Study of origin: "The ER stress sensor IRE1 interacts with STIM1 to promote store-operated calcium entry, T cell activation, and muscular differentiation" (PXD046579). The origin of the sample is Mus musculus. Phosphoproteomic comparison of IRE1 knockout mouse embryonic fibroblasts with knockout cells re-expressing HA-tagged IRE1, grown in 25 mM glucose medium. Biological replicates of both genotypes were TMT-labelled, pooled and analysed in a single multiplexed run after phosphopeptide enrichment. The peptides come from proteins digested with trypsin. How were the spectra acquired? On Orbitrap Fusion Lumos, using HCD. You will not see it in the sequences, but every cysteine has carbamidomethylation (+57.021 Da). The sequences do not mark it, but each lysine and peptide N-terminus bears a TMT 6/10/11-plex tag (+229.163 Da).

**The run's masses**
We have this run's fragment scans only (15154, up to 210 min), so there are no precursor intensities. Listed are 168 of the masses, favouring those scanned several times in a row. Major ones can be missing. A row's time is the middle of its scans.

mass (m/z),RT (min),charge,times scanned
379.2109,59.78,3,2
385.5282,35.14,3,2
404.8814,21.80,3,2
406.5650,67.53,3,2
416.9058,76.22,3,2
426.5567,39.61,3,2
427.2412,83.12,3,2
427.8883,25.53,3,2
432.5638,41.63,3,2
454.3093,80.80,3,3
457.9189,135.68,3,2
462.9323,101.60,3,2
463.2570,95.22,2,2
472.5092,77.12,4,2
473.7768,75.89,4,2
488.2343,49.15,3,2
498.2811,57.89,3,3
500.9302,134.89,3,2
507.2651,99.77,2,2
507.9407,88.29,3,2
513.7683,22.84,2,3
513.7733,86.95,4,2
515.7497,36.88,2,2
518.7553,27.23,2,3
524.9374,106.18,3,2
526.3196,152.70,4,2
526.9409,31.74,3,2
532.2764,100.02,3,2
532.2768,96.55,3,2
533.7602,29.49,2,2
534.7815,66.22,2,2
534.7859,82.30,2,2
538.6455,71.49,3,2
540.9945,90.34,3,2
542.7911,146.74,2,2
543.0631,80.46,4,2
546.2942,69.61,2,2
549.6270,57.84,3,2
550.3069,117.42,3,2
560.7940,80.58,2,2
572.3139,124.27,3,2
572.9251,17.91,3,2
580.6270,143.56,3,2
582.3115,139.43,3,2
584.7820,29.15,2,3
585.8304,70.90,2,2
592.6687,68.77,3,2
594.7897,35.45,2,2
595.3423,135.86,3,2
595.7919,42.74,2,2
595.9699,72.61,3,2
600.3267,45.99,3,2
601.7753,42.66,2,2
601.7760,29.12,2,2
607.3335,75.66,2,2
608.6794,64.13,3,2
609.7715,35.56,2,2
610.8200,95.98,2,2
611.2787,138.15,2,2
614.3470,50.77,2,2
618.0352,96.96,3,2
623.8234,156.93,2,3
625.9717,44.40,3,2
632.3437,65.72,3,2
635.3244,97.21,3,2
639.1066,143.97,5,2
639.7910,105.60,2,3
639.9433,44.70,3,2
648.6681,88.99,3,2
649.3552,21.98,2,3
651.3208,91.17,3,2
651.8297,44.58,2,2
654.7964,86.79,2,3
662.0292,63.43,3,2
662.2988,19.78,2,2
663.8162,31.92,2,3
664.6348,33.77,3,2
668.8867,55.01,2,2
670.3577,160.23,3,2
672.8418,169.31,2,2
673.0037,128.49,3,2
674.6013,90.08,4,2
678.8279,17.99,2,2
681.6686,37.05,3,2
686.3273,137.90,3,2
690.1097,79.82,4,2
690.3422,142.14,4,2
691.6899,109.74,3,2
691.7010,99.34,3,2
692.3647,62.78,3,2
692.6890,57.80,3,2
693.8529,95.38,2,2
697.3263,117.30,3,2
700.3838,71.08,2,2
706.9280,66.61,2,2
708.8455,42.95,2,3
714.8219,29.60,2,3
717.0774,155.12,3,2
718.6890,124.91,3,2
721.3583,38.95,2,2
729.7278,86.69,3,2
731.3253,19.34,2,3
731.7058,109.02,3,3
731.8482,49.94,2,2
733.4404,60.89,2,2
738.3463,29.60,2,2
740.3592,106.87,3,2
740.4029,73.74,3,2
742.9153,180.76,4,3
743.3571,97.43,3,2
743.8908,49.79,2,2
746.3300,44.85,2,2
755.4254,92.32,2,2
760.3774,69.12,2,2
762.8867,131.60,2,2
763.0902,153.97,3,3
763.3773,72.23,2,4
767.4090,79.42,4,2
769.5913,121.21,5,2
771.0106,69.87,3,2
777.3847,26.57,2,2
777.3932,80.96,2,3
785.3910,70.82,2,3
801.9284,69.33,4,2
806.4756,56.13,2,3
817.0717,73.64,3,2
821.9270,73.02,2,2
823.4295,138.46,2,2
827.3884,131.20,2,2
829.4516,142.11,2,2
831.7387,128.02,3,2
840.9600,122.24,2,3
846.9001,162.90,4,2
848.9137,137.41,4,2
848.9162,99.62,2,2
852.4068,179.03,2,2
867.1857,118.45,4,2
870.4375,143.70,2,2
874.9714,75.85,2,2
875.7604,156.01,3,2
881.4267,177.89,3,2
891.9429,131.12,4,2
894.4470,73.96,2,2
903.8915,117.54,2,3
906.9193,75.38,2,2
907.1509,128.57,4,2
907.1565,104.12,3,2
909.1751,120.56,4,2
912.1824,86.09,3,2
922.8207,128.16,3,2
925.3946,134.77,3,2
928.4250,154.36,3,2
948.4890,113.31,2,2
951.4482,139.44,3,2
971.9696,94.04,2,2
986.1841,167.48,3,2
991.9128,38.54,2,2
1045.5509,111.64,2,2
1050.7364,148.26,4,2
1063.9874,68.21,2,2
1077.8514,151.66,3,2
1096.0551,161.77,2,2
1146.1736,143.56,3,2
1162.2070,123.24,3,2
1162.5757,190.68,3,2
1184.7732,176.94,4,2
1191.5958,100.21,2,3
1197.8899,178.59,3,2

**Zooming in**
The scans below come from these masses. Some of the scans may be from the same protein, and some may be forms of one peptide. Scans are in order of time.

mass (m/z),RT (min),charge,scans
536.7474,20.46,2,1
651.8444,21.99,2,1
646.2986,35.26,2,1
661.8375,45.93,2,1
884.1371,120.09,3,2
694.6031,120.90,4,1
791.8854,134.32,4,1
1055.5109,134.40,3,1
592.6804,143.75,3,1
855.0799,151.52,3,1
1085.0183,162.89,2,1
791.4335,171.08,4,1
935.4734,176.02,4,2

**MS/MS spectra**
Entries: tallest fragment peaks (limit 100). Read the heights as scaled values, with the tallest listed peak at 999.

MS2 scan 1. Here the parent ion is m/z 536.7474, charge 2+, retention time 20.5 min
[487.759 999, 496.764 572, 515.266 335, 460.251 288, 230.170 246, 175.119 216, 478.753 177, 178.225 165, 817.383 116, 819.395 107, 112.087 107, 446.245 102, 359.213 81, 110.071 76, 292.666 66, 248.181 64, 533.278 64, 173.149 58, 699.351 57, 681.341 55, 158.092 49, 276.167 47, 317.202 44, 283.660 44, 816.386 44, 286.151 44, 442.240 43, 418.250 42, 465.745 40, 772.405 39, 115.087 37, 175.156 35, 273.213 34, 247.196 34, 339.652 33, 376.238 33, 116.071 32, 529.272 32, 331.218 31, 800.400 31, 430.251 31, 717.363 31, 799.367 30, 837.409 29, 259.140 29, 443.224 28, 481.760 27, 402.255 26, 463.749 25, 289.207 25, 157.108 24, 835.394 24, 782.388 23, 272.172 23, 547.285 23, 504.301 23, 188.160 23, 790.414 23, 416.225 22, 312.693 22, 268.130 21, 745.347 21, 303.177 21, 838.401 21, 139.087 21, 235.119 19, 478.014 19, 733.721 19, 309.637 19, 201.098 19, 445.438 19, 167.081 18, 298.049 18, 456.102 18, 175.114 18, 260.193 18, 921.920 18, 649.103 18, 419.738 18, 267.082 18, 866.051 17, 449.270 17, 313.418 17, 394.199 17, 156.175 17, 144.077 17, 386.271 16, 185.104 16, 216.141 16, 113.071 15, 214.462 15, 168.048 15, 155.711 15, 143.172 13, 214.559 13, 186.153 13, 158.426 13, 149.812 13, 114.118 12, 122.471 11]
Ion assignments: 175.119 -> y1+ +R | 276.167 -> y2+ +T | 460.251 -> y4+ +PS | 317.202 -> b1+ +S | 446.245 -> b2+ +E | 157.108 -> y1-H2O+ | 158.092 -> y1-NH3+ | 259.140 -> y2-NH3+ | 442.240 -> y4-H2O+ | 443.224 -> y4-NH3+ | 529.272 -> y5-H3PO4+ | 515.266 -> b3-H3PO4+ | 699.351 -> b5-H3PO4+ | 800.400 -> b6-H3PO4+ | 289.207 -> a1+ | 418.250 -> a2+ | 487.759 -> precursor-H3PO4++ | 112.087 -> imm. R-NH3 | 230.170 -> cleaved tag
Sequence: SES[Phospho]PSTR
Confidence in the match: very likely, 95%
Source protein: Scaffold attachment factor B1 (Safb, D3YXK2) (or a close relative)

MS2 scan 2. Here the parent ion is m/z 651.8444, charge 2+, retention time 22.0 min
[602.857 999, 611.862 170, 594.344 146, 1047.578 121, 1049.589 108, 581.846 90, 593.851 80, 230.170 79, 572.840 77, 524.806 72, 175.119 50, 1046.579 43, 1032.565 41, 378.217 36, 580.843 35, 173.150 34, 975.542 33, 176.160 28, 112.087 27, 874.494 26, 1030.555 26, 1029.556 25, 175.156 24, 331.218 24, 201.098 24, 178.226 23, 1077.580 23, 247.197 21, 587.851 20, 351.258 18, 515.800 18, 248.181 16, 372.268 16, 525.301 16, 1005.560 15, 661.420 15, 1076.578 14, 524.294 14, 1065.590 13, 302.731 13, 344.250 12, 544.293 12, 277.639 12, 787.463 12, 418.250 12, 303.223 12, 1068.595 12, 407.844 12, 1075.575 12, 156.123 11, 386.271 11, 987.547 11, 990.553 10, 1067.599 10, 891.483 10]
Ion assignments: 175.119 -> y1+ +R | 661.420 -> y3+ +KE | 331.218 -> b1+ +T | 418.250 -> b2+ +S | 787.463 -> y5-H3PO4+ | 874.494 -> y6-H3PO4+ | 544.293 -> b4-H3PO4+ | 515.800 -> b6-H3PO4++ | 303.223 -> a1+ | 602.857 -> precursor-H3PO4++ | 112.087 -> imm. R-NH3 | 230.170 -> cleaved tag
Sequence: TSGS[Phospho]KER
Confidence in the match: very likely, 95%
Source protein: Scaffold attachment factor B1 (Safb, D3YXK2) (or a close relative)

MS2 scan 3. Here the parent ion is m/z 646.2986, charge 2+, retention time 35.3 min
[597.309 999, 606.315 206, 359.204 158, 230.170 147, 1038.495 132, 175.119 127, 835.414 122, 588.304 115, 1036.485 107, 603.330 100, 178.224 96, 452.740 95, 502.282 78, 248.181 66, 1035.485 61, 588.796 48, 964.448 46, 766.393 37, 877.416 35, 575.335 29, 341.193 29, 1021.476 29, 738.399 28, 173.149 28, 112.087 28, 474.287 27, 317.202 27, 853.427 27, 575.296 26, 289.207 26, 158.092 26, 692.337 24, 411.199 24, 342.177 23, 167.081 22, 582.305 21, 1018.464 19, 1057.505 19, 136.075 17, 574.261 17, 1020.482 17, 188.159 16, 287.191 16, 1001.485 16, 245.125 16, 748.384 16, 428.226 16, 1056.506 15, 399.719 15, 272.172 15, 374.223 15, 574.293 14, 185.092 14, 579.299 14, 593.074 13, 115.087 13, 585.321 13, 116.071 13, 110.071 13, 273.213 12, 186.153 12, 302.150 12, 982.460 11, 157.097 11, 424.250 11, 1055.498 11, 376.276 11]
Ion assignments: 175.119 -> y1+ +R | 359.204 -> y3+ +PS | 317.202 -> b1+ +S | 374.223 -> b2+ +G | 502.282 -> b3+ +Q | 603.330 -> b4+ +T | 766.393 -> b5+ +Y | 158.092 -> y1-NH3+ | 245.125 -> y2-NH3+ | 341.193 -> y3-H2O+ | 342.177 -> y3-NH3+ | 428.226 -> y4-H3PO4+ | 692.337 -> y6-H3PO4+ | 877.416 -> y8-H3PO4+ | 585.321 -> b4-H2O+ | 748.384 -> b5-H2O+ | 835.414 -> b6-H3PO4+ | 289.207 -> a1+ | 474.287 -> a3+ | 575.335 -> a4+ | 738.399 -> a5+ | 597.309 -> precursor-H3PO4++ | 157.097 -> int. PS-CO | 167.081 -> int. PS-H2O | 185.092 -> int. PS | 112.087 -> imm. R-NH3 | 136.075 -> imm. Y | 230.170 -> cleaved tag
Sequence: SGQTYS[Phospho]PSR
Confidence in the match: near certain, 99%
Source protein: ATPase WRNIP1 (Wrnip1, Q91XU0)

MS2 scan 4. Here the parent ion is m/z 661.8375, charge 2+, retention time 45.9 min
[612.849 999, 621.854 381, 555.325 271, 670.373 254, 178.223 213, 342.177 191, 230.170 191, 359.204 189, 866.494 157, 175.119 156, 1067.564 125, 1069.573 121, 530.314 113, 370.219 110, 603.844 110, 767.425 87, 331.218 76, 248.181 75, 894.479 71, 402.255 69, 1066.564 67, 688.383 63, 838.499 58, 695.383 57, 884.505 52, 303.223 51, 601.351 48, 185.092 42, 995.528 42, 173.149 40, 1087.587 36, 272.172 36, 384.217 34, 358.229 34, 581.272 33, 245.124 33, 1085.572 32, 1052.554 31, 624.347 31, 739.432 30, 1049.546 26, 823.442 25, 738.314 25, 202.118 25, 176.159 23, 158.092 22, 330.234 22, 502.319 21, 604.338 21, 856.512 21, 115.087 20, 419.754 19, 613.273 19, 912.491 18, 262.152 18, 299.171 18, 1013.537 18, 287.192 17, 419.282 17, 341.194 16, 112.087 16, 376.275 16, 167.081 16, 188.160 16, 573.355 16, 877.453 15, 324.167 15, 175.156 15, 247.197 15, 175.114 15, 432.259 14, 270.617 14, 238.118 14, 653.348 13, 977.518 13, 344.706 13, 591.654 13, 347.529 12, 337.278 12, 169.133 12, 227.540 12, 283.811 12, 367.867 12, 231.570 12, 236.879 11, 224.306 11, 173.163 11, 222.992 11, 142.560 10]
Ion assignments: 175.119 -> y1+ +R | 262.152 -> y2+ +S | 359.204 -> y3+ +P | 555.325 -> y5+ +PV | 331.218 -> b1+ +T | 402.255 -> b2+ +A | 530.314 -> b3+ +Q | 601.351 -> b4+ +A | 158.092 -> y1-NH3+ | 245.124 -> y2-NH3+ | 341.194 -> y3-H2O+ | 342.177 -> y3-NH3+ | 624.347 -> y6-H3PO4+ | 695.383 -> y7-H3PO4+ | 823.442 -> y8-H3PO4+ | 894.479 -> y9-H3PO4+ | 670.373 -> b5-H3PO4+ | 767.425 -> b6-H3PO4+ | 866.494 -> b7-H3PO4+ | 303.223 -> a1+ | 502.319 -> a3+ | 573.355 -> a4+ | 612.849 -> precursor-H3PO4++ | 167.081 -> int. PS-H2O | 185.092 -> int. PS | 112.087 -> imm. R-NH3 | 230.170 -> cleaved tag
Sequence: TAQAS[Phospho]PVPSR
Confidence in the match: near certain, 99%
Source protein: Centriole and centriolar satellite protein OFD1 (Ofd1, Q80Z25)

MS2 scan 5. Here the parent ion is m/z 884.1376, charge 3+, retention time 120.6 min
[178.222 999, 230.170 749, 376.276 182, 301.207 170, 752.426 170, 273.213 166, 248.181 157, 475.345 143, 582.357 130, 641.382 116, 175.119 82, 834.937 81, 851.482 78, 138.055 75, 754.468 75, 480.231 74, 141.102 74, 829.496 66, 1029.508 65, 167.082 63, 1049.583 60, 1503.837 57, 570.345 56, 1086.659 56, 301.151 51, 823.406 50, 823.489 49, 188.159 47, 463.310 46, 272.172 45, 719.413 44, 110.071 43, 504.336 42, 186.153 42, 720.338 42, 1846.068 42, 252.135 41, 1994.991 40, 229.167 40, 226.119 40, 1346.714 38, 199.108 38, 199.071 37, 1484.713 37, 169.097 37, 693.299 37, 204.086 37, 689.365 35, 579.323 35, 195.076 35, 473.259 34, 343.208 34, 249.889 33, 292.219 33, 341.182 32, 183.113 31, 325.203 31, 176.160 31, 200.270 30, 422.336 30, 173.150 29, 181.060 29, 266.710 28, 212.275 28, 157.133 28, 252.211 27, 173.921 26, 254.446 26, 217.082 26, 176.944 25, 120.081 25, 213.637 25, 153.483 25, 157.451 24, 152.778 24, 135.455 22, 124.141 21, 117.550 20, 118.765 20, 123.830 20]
Ion assignments: 376.276 -> y1+ +K | 475.345 -> y2+ +V | 719.413 -> y4+ +ED | 582.357 -> y6++ +SK | 1503.837 -> y9+ +PQD | 752.426 -> y9++ | 301.207 -> b1+ +A | 570.345 -> b4+ +PTA | 641.382 -> b5+ +A | 754.468 -> b6+ +L | 823.489 -> b7-H3PO4+ | 1049.583 -> b9-H3PO4+ | 273.213 -> a1+ | 851.482 -> precursor-H3PO4+++ | 341.182 -> int. PTAA | 689.365 -> int. DSKE | 230.170 -> cleaved tag
Sequence: APTAALS[Phospho]PEPQDSKEDVK
Confidence in the match: near certain, 99%
Source protein: Scaffold attachment factor B1 (Safb, D3YXK2) (or a close relative)

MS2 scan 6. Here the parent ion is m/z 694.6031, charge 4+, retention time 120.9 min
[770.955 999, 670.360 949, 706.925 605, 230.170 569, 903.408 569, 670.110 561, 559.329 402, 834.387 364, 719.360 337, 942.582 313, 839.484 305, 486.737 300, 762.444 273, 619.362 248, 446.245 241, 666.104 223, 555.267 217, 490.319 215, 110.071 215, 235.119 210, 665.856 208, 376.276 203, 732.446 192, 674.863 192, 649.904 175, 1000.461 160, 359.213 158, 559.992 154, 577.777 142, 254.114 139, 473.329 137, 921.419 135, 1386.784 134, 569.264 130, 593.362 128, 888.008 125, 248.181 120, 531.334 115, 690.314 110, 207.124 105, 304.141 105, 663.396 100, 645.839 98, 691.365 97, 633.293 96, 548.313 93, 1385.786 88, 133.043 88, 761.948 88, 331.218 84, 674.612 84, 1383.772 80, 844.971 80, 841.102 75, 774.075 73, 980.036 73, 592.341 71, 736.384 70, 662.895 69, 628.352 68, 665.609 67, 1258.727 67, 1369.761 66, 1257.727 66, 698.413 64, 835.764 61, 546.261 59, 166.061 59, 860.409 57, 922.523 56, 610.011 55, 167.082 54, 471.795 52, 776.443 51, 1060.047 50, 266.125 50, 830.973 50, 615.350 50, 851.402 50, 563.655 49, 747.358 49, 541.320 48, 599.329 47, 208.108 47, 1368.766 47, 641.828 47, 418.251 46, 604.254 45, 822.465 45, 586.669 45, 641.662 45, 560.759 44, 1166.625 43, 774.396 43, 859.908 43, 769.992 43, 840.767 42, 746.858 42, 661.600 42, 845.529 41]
Ion assignments: 376.276 -> y1+ +K | 490.319 -> y2+ +N | 619.362 -> y3+ +E | 732.446 -> y4+ +L | 845.529 -> y5+ +L | 942.582 -> y6+ +P | 471.795 -> y6++ | 593.362 -> y8++ +SR | 649.904 -> y9++ +L | 706.925 -> y10++ +N | 770.955 -> y11++ +Q | 839.484 -> y12++ +H | 559.992 -> y12+++ | 888.008 -> y13++ +P | 592.341 -> y13+++ | 359.213 -> b1+ +E | 446.245 -> b2+ +S | 559.329 -> b3+ +L | 719.360 -> b4+ +C | 834.387 -> b5+ +D | 698.413 -> y10-NH3++ | 761.948 -> y11-H2O++ | 762.444 -> y11-NH3++ | 830.973 -> y12-NH3++ | 922.523 -> y14-H3PO4++ | 980.036 -> y15-H3PO4++ | 1060.047 -> y16-H3PO4++ | 541.320 -> b3-H2O+ | 903.408 -> b6-H3PO4+ | 1000.461 -> b7-H3PO4+ | 569.264 -> b8-H3PO4++ | 633.293 -> b9-H3PO4++ | 690.314 -> b10-H3PO4++ | 746.858 -> b11-H3PO4++ | 331.218 -> a1+ | 418.251 -> a2+ | 531.334 -> a3+ | 691.365 -> a4+ | 670.110 -> precursor-H3PO4++++ | 207.124 -> int. PH-CO | 235.119 -> int. PH | 266.125 -> int. HQ | 110.071 -> imm. H | 133.043 -> imm. C(cam) | 230.170 -> cleaved tag | 670.360 -> precursor-H3PO4++++ 13C | 747.358 -> b11-H3PO4++ 13C
Sequence: ESLCDS[Phospho]PHQNLSRPLLENK
Confidence in the match: near certain, 99%
Source protein: U2 snRNP-associated SURP motif-containing protein (U2surp, Q6NV83)

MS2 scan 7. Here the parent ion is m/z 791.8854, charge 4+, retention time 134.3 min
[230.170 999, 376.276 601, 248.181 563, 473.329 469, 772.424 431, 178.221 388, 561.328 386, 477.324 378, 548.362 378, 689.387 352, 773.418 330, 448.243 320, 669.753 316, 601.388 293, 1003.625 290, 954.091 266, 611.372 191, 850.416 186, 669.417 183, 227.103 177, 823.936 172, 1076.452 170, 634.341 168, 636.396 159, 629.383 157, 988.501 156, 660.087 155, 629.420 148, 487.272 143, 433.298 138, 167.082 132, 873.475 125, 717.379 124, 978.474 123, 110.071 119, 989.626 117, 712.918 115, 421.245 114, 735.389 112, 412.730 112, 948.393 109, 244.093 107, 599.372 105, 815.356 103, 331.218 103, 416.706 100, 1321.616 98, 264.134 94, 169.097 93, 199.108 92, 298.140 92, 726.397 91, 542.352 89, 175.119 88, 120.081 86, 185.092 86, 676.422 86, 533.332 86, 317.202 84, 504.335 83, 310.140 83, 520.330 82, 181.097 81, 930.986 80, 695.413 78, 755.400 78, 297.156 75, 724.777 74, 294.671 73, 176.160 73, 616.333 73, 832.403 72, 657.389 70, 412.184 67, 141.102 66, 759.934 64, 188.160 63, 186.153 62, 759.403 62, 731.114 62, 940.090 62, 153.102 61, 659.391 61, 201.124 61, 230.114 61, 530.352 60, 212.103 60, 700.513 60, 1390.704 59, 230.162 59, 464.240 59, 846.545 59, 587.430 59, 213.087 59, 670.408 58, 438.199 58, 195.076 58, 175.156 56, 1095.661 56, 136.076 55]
Ion assignments: 376.276 -> y1+ +K | 477.324 -> y2+ +T | 548.362 -> y3+ +A | 676.422 -> y4+ +Q | 773.418 -> y12++ | 823.936 -> y13++ +T | 873.475 -> y14++ +V | 930.986 -> y15++ +D | 988.501 -> y16++ +D | 331.218 -> b1+ +T | 948.393 -> b6+ | 1076.452 -> b7+ +Q | 230.162 -> y2-H2O++ | 530.352 -> y3-H2O+ | 659.391 -> y4-NH3+ | 487.272 -> b3-H3PO4+ | 634.341 -> b4-H3PO4+ | 735.389 -> b5-H3PO4+ | 815.356 -> b5-H2O+ | 850.416 -> b6-H3PO4+ | 978.474 -> b7-H3PO4+ | 1321.616 -> b10-H3PO4+ | 120.081 -> imm. F | 230.170 -> cleaved tag
Sequence: TS[Phospho]SFTDQLDDVTPNRENASTQATK
Confidence in the match: toss-up, 55%
Lower-ranked matches: TSS[Phospho]FTDQLDDVTPNRENASTQATK (toss-up, 40%)
The peaks do not settle the modification site.
Source protein: Golgin subfamily A member 4 (Golga4, Q91VW5)

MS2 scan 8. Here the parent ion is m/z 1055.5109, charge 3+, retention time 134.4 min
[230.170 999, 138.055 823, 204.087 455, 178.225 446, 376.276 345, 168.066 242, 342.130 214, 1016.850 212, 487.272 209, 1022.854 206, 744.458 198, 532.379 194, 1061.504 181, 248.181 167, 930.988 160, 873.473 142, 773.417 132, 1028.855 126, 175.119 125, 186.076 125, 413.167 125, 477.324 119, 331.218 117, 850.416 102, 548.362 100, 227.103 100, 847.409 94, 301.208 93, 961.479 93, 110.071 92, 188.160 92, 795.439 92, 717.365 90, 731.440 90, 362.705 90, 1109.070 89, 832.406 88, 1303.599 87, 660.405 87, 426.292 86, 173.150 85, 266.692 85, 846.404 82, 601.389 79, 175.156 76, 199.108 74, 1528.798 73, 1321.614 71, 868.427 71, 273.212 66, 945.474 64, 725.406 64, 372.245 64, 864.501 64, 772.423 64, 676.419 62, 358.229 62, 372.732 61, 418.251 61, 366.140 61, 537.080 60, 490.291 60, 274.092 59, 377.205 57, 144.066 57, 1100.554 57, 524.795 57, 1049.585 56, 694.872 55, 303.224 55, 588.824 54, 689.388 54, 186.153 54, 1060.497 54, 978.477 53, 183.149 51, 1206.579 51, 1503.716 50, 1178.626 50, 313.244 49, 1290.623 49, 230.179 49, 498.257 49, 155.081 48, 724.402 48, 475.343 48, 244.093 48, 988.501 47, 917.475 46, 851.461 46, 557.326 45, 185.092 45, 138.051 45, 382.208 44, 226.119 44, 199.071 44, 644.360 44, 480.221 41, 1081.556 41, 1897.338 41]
Ion assignments: 376.276 -> y1+ +K | 477.324 -> y2+ +T | 548.362 -> y3+ +A | 676.419 -> y4+ +Q | 864.501 -> y6+ +ST | 1049.585 -> y8+ +NA | 1178.626 -> y9+ +E | 773.417 -> y12++ +PNR | 873.473 -> y14++ +VT | 930.988 -> y15++ +D | 988.501 -> y16++ +D | 1109.070 -> y18++ +QL | 331.218 -> b1+ +T | 418.251 -> b2+ +S | 1528.798 -> y12-NH3+ | 1100.554 -> y18-NH3++ | 487.272 -> b3-H3PO4+ | 850.416 -> b6-H3PO4+ | 978.477 -> b7-H3PO4+ | 1206.579 -> b9-H3PO4+ | 1321.614 -> b10-H3PO4+ | 303.224 -> a1+ | 1022.854 -> precursor-H3PO4+++ | 230.170 -> cleaved tag
Sequence: TSS[Phospho]FTDQLDDVTPNRENASTQATK
Confidence in the match: likely, 75%
Lower-ranked matches: TSSFT[Phospho]DQLDDVTPNRENASTQATK (long shot, 15%)
The peaks do not settle the modification site.
Source protein: Golgin subfamily A member 4 (Golga4, Q91VW5)

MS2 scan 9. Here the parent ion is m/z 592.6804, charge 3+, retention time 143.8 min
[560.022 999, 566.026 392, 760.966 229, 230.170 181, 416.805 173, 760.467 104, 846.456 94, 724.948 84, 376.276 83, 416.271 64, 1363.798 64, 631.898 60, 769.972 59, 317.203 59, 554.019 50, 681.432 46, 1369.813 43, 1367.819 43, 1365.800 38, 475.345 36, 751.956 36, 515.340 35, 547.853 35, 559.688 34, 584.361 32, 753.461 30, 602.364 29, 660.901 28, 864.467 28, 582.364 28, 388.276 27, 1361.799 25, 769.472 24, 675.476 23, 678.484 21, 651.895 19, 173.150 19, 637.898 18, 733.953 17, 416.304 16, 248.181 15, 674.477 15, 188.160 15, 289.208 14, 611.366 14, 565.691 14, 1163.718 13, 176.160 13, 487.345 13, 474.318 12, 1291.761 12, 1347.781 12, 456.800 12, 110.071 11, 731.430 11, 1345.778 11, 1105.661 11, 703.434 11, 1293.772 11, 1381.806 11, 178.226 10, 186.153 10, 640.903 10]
Ion assignments: 376.276 -> y1+ +K | 475.345 -> y2+ +V | 416.805 -> y3++ +K | 474.318 -> y4++ +D | 547.853 -> y5++ +F | 317.203 -> b1+ +S | 416.271 -> b2+ +V | 515.340 -> b3+ +V | 1163.718 -> y6-H3PO4+ | 582.364 -> y6-H3PO4++ | 631.898 -> y7-H3PO4++ | 681.432 -> y8-H3PO4++ | 584.361 -> b4-H3PO4+ | 731.430 -> b5-H3PO4+ | 846.456 -> b6-H3PO4+ | 602.364 -> b7-H3PO4++ | 651.895 -> b8-H3PO4++ | 289.208 -> a1+ | 388.276 -> a2+ | 487.345 -> a3+ | 560.022 -> precursor-H3PO4+++ | 230.170 -> cleaved tag
Sequence: SVVS[Phospho]FDKVK
Confidence in the match: near certain, 99%
Source protein: Scaffold attachment factor B1 (Safb, D3YXK2)

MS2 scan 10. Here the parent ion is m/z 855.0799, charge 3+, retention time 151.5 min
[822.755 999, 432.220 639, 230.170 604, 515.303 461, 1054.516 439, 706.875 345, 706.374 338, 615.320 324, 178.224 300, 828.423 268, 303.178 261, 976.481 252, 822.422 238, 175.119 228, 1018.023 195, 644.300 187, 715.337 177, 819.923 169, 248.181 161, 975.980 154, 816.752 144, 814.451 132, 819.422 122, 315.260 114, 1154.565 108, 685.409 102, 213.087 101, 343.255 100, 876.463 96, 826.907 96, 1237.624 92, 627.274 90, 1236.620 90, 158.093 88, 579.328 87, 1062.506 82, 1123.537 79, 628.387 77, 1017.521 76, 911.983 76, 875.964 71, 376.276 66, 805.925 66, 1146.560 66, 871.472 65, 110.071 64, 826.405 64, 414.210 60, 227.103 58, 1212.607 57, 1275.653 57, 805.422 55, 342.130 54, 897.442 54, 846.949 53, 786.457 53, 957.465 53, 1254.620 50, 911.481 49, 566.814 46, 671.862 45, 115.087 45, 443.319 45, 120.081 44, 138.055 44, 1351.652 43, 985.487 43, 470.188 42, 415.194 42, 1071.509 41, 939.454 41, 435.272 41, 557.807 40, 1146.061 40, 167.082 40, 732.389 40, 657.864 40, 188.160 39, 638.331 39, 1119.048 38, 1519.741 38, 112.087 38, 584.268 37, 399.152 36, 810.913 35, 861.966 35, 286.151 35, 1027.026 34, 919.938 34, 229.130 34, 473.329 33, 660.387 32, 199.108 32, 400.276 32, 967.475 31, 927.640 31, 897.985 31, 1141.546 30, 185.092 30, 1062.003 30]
Ion assignments: 175.119 -> y1+ +R | 303.178 -> y3+ +GA | 432.220 -> y4+ +E | 644.300 -> y6+ +PD | 715.337 -> y7+ +A | 828.423 -> y8+ +L | 957.465 -> y9+ +E | 1054.516 -> y10+ +P | 343.255 -> b1+ +L | 400.276 -> b2+ +G | 515.303 -> b3+ +D | 628.387 -> b4+ +L | 685.409 -> b5+ +G | 814.451 -> b6+ +E | 871.472 -> b7+ +G | 557.807 -> b9++ +SR | 615.320 -> b10++ +D | 671.862 -> b11++ +L | 158.093 -> y1-NH3+ | 229.130 -> y2-NH3+ | 286.151 -> y3-NH3+ | 414.210 -> y4-H2O+ | 415.194 -> y4-NH3+ | 627.274 -> y6-NH3+ | 939.454 -> y9-H2O+ | 1123.537 -> y11-H3PO4+ | 1236.620 -> y12-H3PO4+ | 1351.652 -> y13-H3PO4+ | 826.405 -> y16-H3PO4++ | 975.980 -> y19-H3PO4++ | 1062.003 -> y21-H3PO4++ | 1212.607 -> b10-NH3+ | 706.374 -> b12-H3PO4++ | 819.422 -> b14-H3PO4++ | 875.964 -> b15-H3PO4++ | 911.481 -> b16-H3PO4++ | 1017.521 -> b18-H3PO4++ | 315.260 -> a1+ | 786.457 -> a6+ | 822.422 -> precursor-H3PO4+++ | 185.092 -> int. PD-CO | 199.108 -> int. PE-CO | 213.087 -> int. PD | 227.103 -> int. PE | 342.130 -> int. PDE | 399.152 -> int. PDEG | 470.188 -> int. PDEGA | 112.087 -> imm. R-NH3 | 230.170 -> cleaved tag | 706.875 -> b12-H3PO4++ 13C | 819.923 -> b14-H3PO4++ 13C | 826.907 -> y16-H3PO4++ 13C | 876.463 -> b15-H3PO4++ 13C | 911.983 -> b16-H3PO4++ 13C | 976.481 -> y19-H3PO4++ 13C | 1237.624 -> y12-H3PO4+ 13C
Sequence: LGDLGEGSRDLS[Phospho]PELAPDEGAR
Confidence in the match: near certain, 99%
Source protein: Bromo adjacent homology domain-containing 1 protein (Bahd1, Q497V6)

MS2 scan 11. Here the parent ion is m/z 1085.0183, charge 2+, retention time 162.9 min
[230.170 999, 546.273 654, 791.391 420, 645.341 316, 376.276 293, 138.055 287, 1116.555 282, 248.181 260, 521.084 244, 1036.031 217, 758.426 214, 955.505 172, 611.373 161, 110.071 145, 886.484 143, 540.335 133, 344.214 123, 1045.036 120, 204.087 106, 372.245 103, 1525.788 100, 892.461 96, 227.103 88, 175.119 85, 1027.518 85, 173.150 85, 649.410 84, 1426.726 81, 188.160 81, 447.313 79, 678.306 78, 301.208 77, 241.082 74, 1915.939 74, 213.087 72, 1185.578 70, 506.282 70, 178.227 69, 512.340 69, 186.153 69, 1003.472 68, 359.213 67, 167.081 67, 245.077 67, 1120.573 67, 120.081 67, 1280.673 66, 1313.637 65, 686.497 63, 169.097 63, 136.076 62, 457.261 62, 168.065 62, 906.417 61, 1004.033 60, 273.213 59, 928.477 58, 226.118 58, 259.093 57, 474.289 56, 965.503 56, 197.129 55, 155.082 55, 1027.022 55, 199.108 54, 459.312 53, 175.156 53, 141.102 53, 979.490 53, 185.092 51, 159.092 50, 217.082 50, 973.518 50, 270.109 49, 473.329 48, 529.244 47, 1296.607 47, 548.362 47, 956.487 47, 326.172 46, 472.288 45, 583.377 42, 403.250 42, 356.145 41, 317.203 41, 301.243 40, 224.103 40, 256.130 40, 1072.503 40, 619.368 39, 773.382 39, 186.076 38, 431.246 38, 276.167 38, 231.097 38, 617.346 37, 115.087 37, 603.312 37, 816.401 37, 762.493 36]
Ion assignments: 603.312 -> y5+ | 791.391 -> y7+ +ST | 906.417 -> y8+ +D | 1116.555 -> y10+ +PL | 344.214 -> b1+ +N | 431.246 -> b2+ +S | 546.273 -> b3+ +D | 645.341 -> b4+ +V | 758.426 -> b5+ +L | 886.484 -> b6+ +Q | 773.382 -> y7-H2O+ | 1185.578 -> y11-H3PO4+ | 1313.637 -> y12-H3PO4+ | 1426.726 -> y13-H3PO4+ | 1525.788 -> y14-H3PO4+ | 529.244 -> b3-NH3+ | 955.505 -> b7-H3PO4+ | 1280.673 -> b10-H3PO4+ | 403.250 -> a2+ | 617.346 -> a4+ | 1036.031 -> precursor-H3PO4++ | 326.172 -> int. PLD | 230.170 -> cleaved tag
Sequence: NSDVLQS[Phospho]PLDSTARDEL
Confidence in the match: near certain, 99%
Source protein: Procollagen galactosyltransferase 1 (Colgalt1, Q8K297)

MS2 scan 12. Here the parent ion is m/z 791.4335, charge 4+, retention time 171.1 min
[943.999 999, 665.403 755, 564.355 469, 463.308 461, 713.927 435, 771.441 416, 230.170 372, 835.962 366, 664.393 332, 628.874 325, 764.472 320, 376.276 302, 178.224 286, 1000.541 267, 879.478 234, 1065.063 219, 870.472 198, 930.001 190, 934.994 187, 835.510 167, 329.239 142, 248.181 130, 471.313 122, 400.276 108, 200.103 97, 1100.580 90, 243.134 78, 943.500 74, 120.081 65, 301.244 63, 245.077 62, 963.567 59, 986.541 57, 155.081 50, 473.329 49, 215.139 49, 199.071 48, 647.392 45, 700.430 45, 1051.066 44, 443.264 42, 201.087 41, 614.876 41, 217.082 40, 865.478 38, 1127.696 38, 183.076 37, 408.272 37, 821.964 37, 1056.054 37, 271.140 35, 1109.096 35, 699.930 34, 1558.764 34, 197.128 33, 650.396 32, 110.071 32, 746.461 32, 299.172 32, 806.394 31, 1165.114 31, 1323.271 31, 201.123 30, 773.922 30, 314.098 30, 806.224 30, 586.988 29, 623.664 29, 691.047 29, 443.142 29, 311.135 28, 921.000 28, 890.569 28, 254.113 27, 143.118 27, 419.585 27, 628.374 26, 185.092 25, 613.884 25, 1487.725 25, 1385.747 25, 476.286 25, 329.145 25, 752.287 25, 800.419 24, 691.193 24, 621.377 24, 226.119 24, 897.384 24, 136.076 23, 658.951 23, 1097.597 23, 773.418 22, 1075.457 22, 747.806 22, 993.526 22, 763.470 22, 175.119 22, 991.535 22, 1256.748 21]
Ion assignments: 376.276 -> y1+ +K | 463.308 -> y2+ +S | 564.355 -> y3+ +T | 665.403 -> y4+ +T | 764.472 -> y5+ +V | 835.510 -> y6+ +A | 963.567 -> y7+ +Q | 329.239 -> b1+ +V | 400.276 -> b2+ +A | 471.313 -> b5++ +PSK | 1127.696 -> b6+ +W | 1256.748 -> b7+ +E | 628.874 -> b7++ | 664.393 -> b8++ +A | 713.927 -> b9++ +V | 771.441 -> b10++ +D | 835.962 -> b11++ +E | 879.478 -> b12++ +S | 943.999 -> b13++ +E | 1000.541 -> b14++ +L | 1065.063 -> b15++ +E | 1100.580 -> b16++ +A | 647.392 -> y4-H2O+ | 746.461 -> y5-H2O+ | 870.472 -> b12-H2O++ | 934.994 -> b13-H2O++ | 991.535 -> b14-H2O++ | 1056.054 -> b15-H2O++ | 301.244 -> a1+ | 183.076 -> int. EA-H2O | 185.092 -> int. PS | 199.071 -> int. ES-H2O | 200.103 -> int. AQ | 201.087 -> int. EA | 201.123 -> int. VT | 215.139 -> int. EL-CO | 217.082 -> int. ES | 243.134 -> int. EL | 245.077 -> int. DE | 271.140 -> int. AQA | 299.172 -> int. QAV | 311.135 -> int. EAQ-H2O | 329.145 -> int. EAQ | 230.170 -> cleaved tag
Sequence: VAPSKWEAVDESELEAQAVTTSK
Confidence in the match: near certain, 99%
Source protein: U2 snRNP-associated SURP motif-containing protein (U2surp, Q6NV83)

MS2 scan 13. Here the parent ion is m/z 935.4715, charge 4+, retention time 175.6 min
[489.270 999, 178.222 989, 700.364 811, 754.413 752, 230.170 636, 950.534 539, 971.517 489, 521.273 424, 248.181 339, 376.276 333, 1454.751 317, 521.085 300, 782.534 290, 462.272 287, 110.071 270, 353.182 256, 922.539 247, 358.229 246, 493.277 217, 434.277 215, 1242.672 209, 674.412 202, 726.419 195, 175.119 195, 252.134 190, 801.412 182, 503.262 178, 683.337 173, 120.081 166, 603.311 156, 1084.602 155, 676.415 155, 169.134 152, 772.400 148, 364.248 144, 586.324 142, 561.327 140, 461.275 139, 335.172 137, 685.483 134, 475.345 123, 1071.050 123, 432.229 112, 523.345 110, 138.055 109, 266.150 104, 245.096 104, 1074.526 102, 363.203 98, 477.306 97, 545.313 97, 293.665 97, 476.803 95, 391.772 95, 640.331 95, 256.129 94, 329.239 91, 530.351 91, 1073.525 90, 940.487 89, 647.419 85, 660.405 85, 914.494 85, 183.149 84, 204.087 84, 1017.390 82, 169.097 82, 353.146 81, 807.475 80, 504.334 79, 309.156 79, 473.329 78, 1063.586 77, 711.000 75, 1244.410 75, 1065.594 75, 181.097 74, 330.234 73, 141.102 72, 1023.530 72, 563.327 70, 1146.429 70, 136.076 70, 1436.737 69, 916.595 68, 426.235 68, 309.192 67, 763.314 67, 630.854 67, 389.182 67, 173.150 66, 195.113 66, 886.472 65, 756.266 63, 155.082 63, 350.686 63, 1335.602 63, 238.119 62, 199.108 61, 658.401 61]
Ion assignments: 175.119 -> y1+ +R | 603.311 -> y5+ | 700.364 -> y6+ +P | 350.686 -> y6++ | 801.412 -> y7+ +T | 914.494 -> y8+ +L | 971.517 -> y9+ +G | 1084.602 -> y10+ +L | 1242.672 -> y12+ +GT | 1454.751 -> y14+ +PD | 358.229 -> b2+ +GA | 489.270 -> b3+ +M | 586.324 -> b4+ +P | 754.413 -> b6+ +PA | 950.534 -> b8+ +PV | 683.337 -> y6-NH3+ | 1436.737 -> y14-H2O+ | 330.234 -> a2+ | 461.275 -> a3+ | 726.419 -> a6+ | 922.539 -> a8+ | 238.119 -> int. PGT-H2O | 252.134 -> int. PPG | 256.129 -> int. PGT | 266.150 -> int. PPA | 353.182 -> int. PPGT | 363.203 -> int. PPAP | 462.272 -> int. PPAPV | 521.273 -> int. PPGTPA | 230.170 -> cleaved tag
Sequence: GAMPPAPVPPGTPAPPGPATM[Oxidation]M[Oxidation]PDGTLGLTPPTTER
Confidence in the match: very likely, 90%
Source protein: Non-POU domain-containing octamer-binding protein (Nono, Q99K48)

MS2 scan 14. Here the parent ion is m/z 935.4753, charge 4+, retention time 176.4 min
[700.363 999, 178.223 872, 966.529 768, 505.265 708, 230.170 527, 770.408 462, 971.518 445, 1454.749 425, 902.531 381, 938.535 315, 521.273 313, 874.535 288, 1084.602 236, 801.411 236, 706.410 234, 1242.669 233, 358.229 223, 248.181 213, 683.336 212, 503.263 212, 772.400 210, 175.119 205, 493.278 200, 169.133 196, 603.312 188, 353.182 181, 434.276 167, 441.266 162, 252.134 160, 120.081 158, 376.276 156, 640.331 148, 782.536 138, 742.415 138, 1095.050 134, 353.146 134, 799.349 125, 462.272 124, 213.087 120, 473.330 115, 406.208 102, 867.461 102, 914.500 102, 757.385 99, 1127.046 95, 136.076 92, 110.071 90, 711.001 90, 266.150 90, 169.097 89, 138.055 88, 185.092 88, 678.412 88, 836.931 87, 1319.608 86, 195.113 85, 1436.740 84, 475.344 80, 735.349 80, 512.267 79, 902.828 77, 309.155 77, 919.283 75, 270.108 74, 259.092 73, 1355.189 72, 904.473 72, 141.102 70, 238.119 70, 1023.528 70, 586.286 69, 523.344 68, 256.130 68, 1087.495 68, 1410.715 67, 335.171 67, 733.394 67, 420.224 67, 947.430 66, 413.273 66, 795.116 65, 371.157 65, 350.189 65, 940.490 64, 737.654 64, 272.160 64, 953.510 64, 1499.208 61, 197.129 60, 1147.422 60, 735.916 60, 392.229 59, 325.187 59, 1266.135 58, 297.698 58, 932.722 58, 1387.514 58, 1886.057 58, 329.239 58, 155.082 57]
Ion assignments: 175.119 -> y1+ +R | 603.312 -> y5+ | 700.363 -> y6+ +P | 801.411 -> y7+ +T | 914.500 -> y8+ +L | 971.518 -> y9+ +G | 1084.602 -> y10+ +L | 1242.669 -> y12+ +GT | 1454.749 -> y14+ +PD | 1127.046 -> y22++ | 358.229 -> b2+ +GA | 505.265 -> b3+ +M[Oxidation] | 770.408 -> b6+ +PPA | 867.461 -> b7+ +P | 966.529 -> b8+ +V | 586.286 -> y5-NH3+ | 683.336 -> y6-NH3+ | 953.510 -> y9-H2O+ | 1095.050 -> y22-CH4SO++ | 441.266 -> b3-CH4SO+ | 706.410 -> b6-CH4SO+ | 902.531 -> b8-CH4SO+ | 742.415 -> a6+ | 938.535 -> a8+ | 238.119 -> int. PGT-H2O | 252.134 -> int. PPG | 256.130 -> int. PGT | 266.150 -> int. PPA | 270.108 -> int. PDG | 272.160 -> int. GTL | 353.182 -> int. PPGT | 371.157 -> int. PDGT | 420.224 -> int. PAPPG | 462.272 -> int. PPAPV | 521.273 -> int. PPGTPA | 230.170 -> cleaved tag
Sequence: GAM[Oxidation]PPAPVPPGTPAPPGPATMM[Oxidation]PDGTLGLTPPTTER
Confidence in the match: toss-up, 45%
Lower-ranked matches: GAM[Oxidation]PPAPVPPGTPAPPGPATM[Oxidation]MPDGTLGLTPPTTER (toss-up, 40%)
The peaks do not settle the modification site.
Source protein: Non-POU domain-containing octamer-binding protein (Nono, Q99K48)

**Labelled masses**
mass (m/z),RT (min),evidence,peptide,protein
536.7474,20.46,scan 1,SES[Phospho]PSTR,Safb (or a close relative)
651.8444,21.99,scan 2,TSGS[Phospho]KER,Safb (or a close relative)
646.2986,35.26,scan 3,SGQTYS[Phospho]PSR,Wrnip1
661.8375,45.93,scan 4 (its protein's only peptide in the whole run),TAQAS[Phospho]PVPSR,Ofd1 (rests on one peptide)
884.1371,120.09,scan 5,APTAALS[Phospho]PEPQDSKEDVK,Safb (or a close relative)
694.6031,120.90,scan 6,ESLCDS[Phospho]PHQNLSRPLLENK,U2surp
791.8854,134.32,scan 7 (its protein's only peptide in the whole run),TS[Phospho]SFTDQLDDVTPNRENASTQATK (site uncertain),Golga4 (rests on one peptide)
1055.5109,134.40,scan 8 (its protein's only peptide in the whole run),TSS[Phospho]FTDQLDDVTPNRENASTQATK (site uncertain),Golga4 (rests on one peptide)
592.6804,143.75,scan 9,SVVS[Phospho]FDKVK,Safb
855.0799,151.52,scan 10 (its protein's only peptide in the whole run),LGDLGEGSRDLS[Phospho]PELAPDEGAR,Bahd1 (rests on one peptide)
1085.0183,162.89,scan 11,NSDVLQS[Phospho]PLDSTARDEL,Colgalt1
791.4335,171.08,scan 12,VAPSKWEAVDESELEAQAVTTSK,U2surp
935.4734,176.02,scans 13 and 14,GAMPPAPVPPGTPAPPGPATM[Oxidation]M[Oxidation]PDGTLGLTPPTTER,Nono

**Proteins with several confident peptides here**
- Scans 1, 2, 5 and 9: 4 peptides of Scaffold attachment factor B1 (Safb, D3YXK2). These scans cover residues 296-302, 360-377, 601-607 and 623-631 of its 937 residues. 3 of the peptides could also come from a close relative.
- Scans 6 and 12: 2 peptides of U2 snRNP-associated SURP motif-containing protein (U2surp, Q6NV83). These scans cover residues 62-80 and 756-778 of its 1029 residues.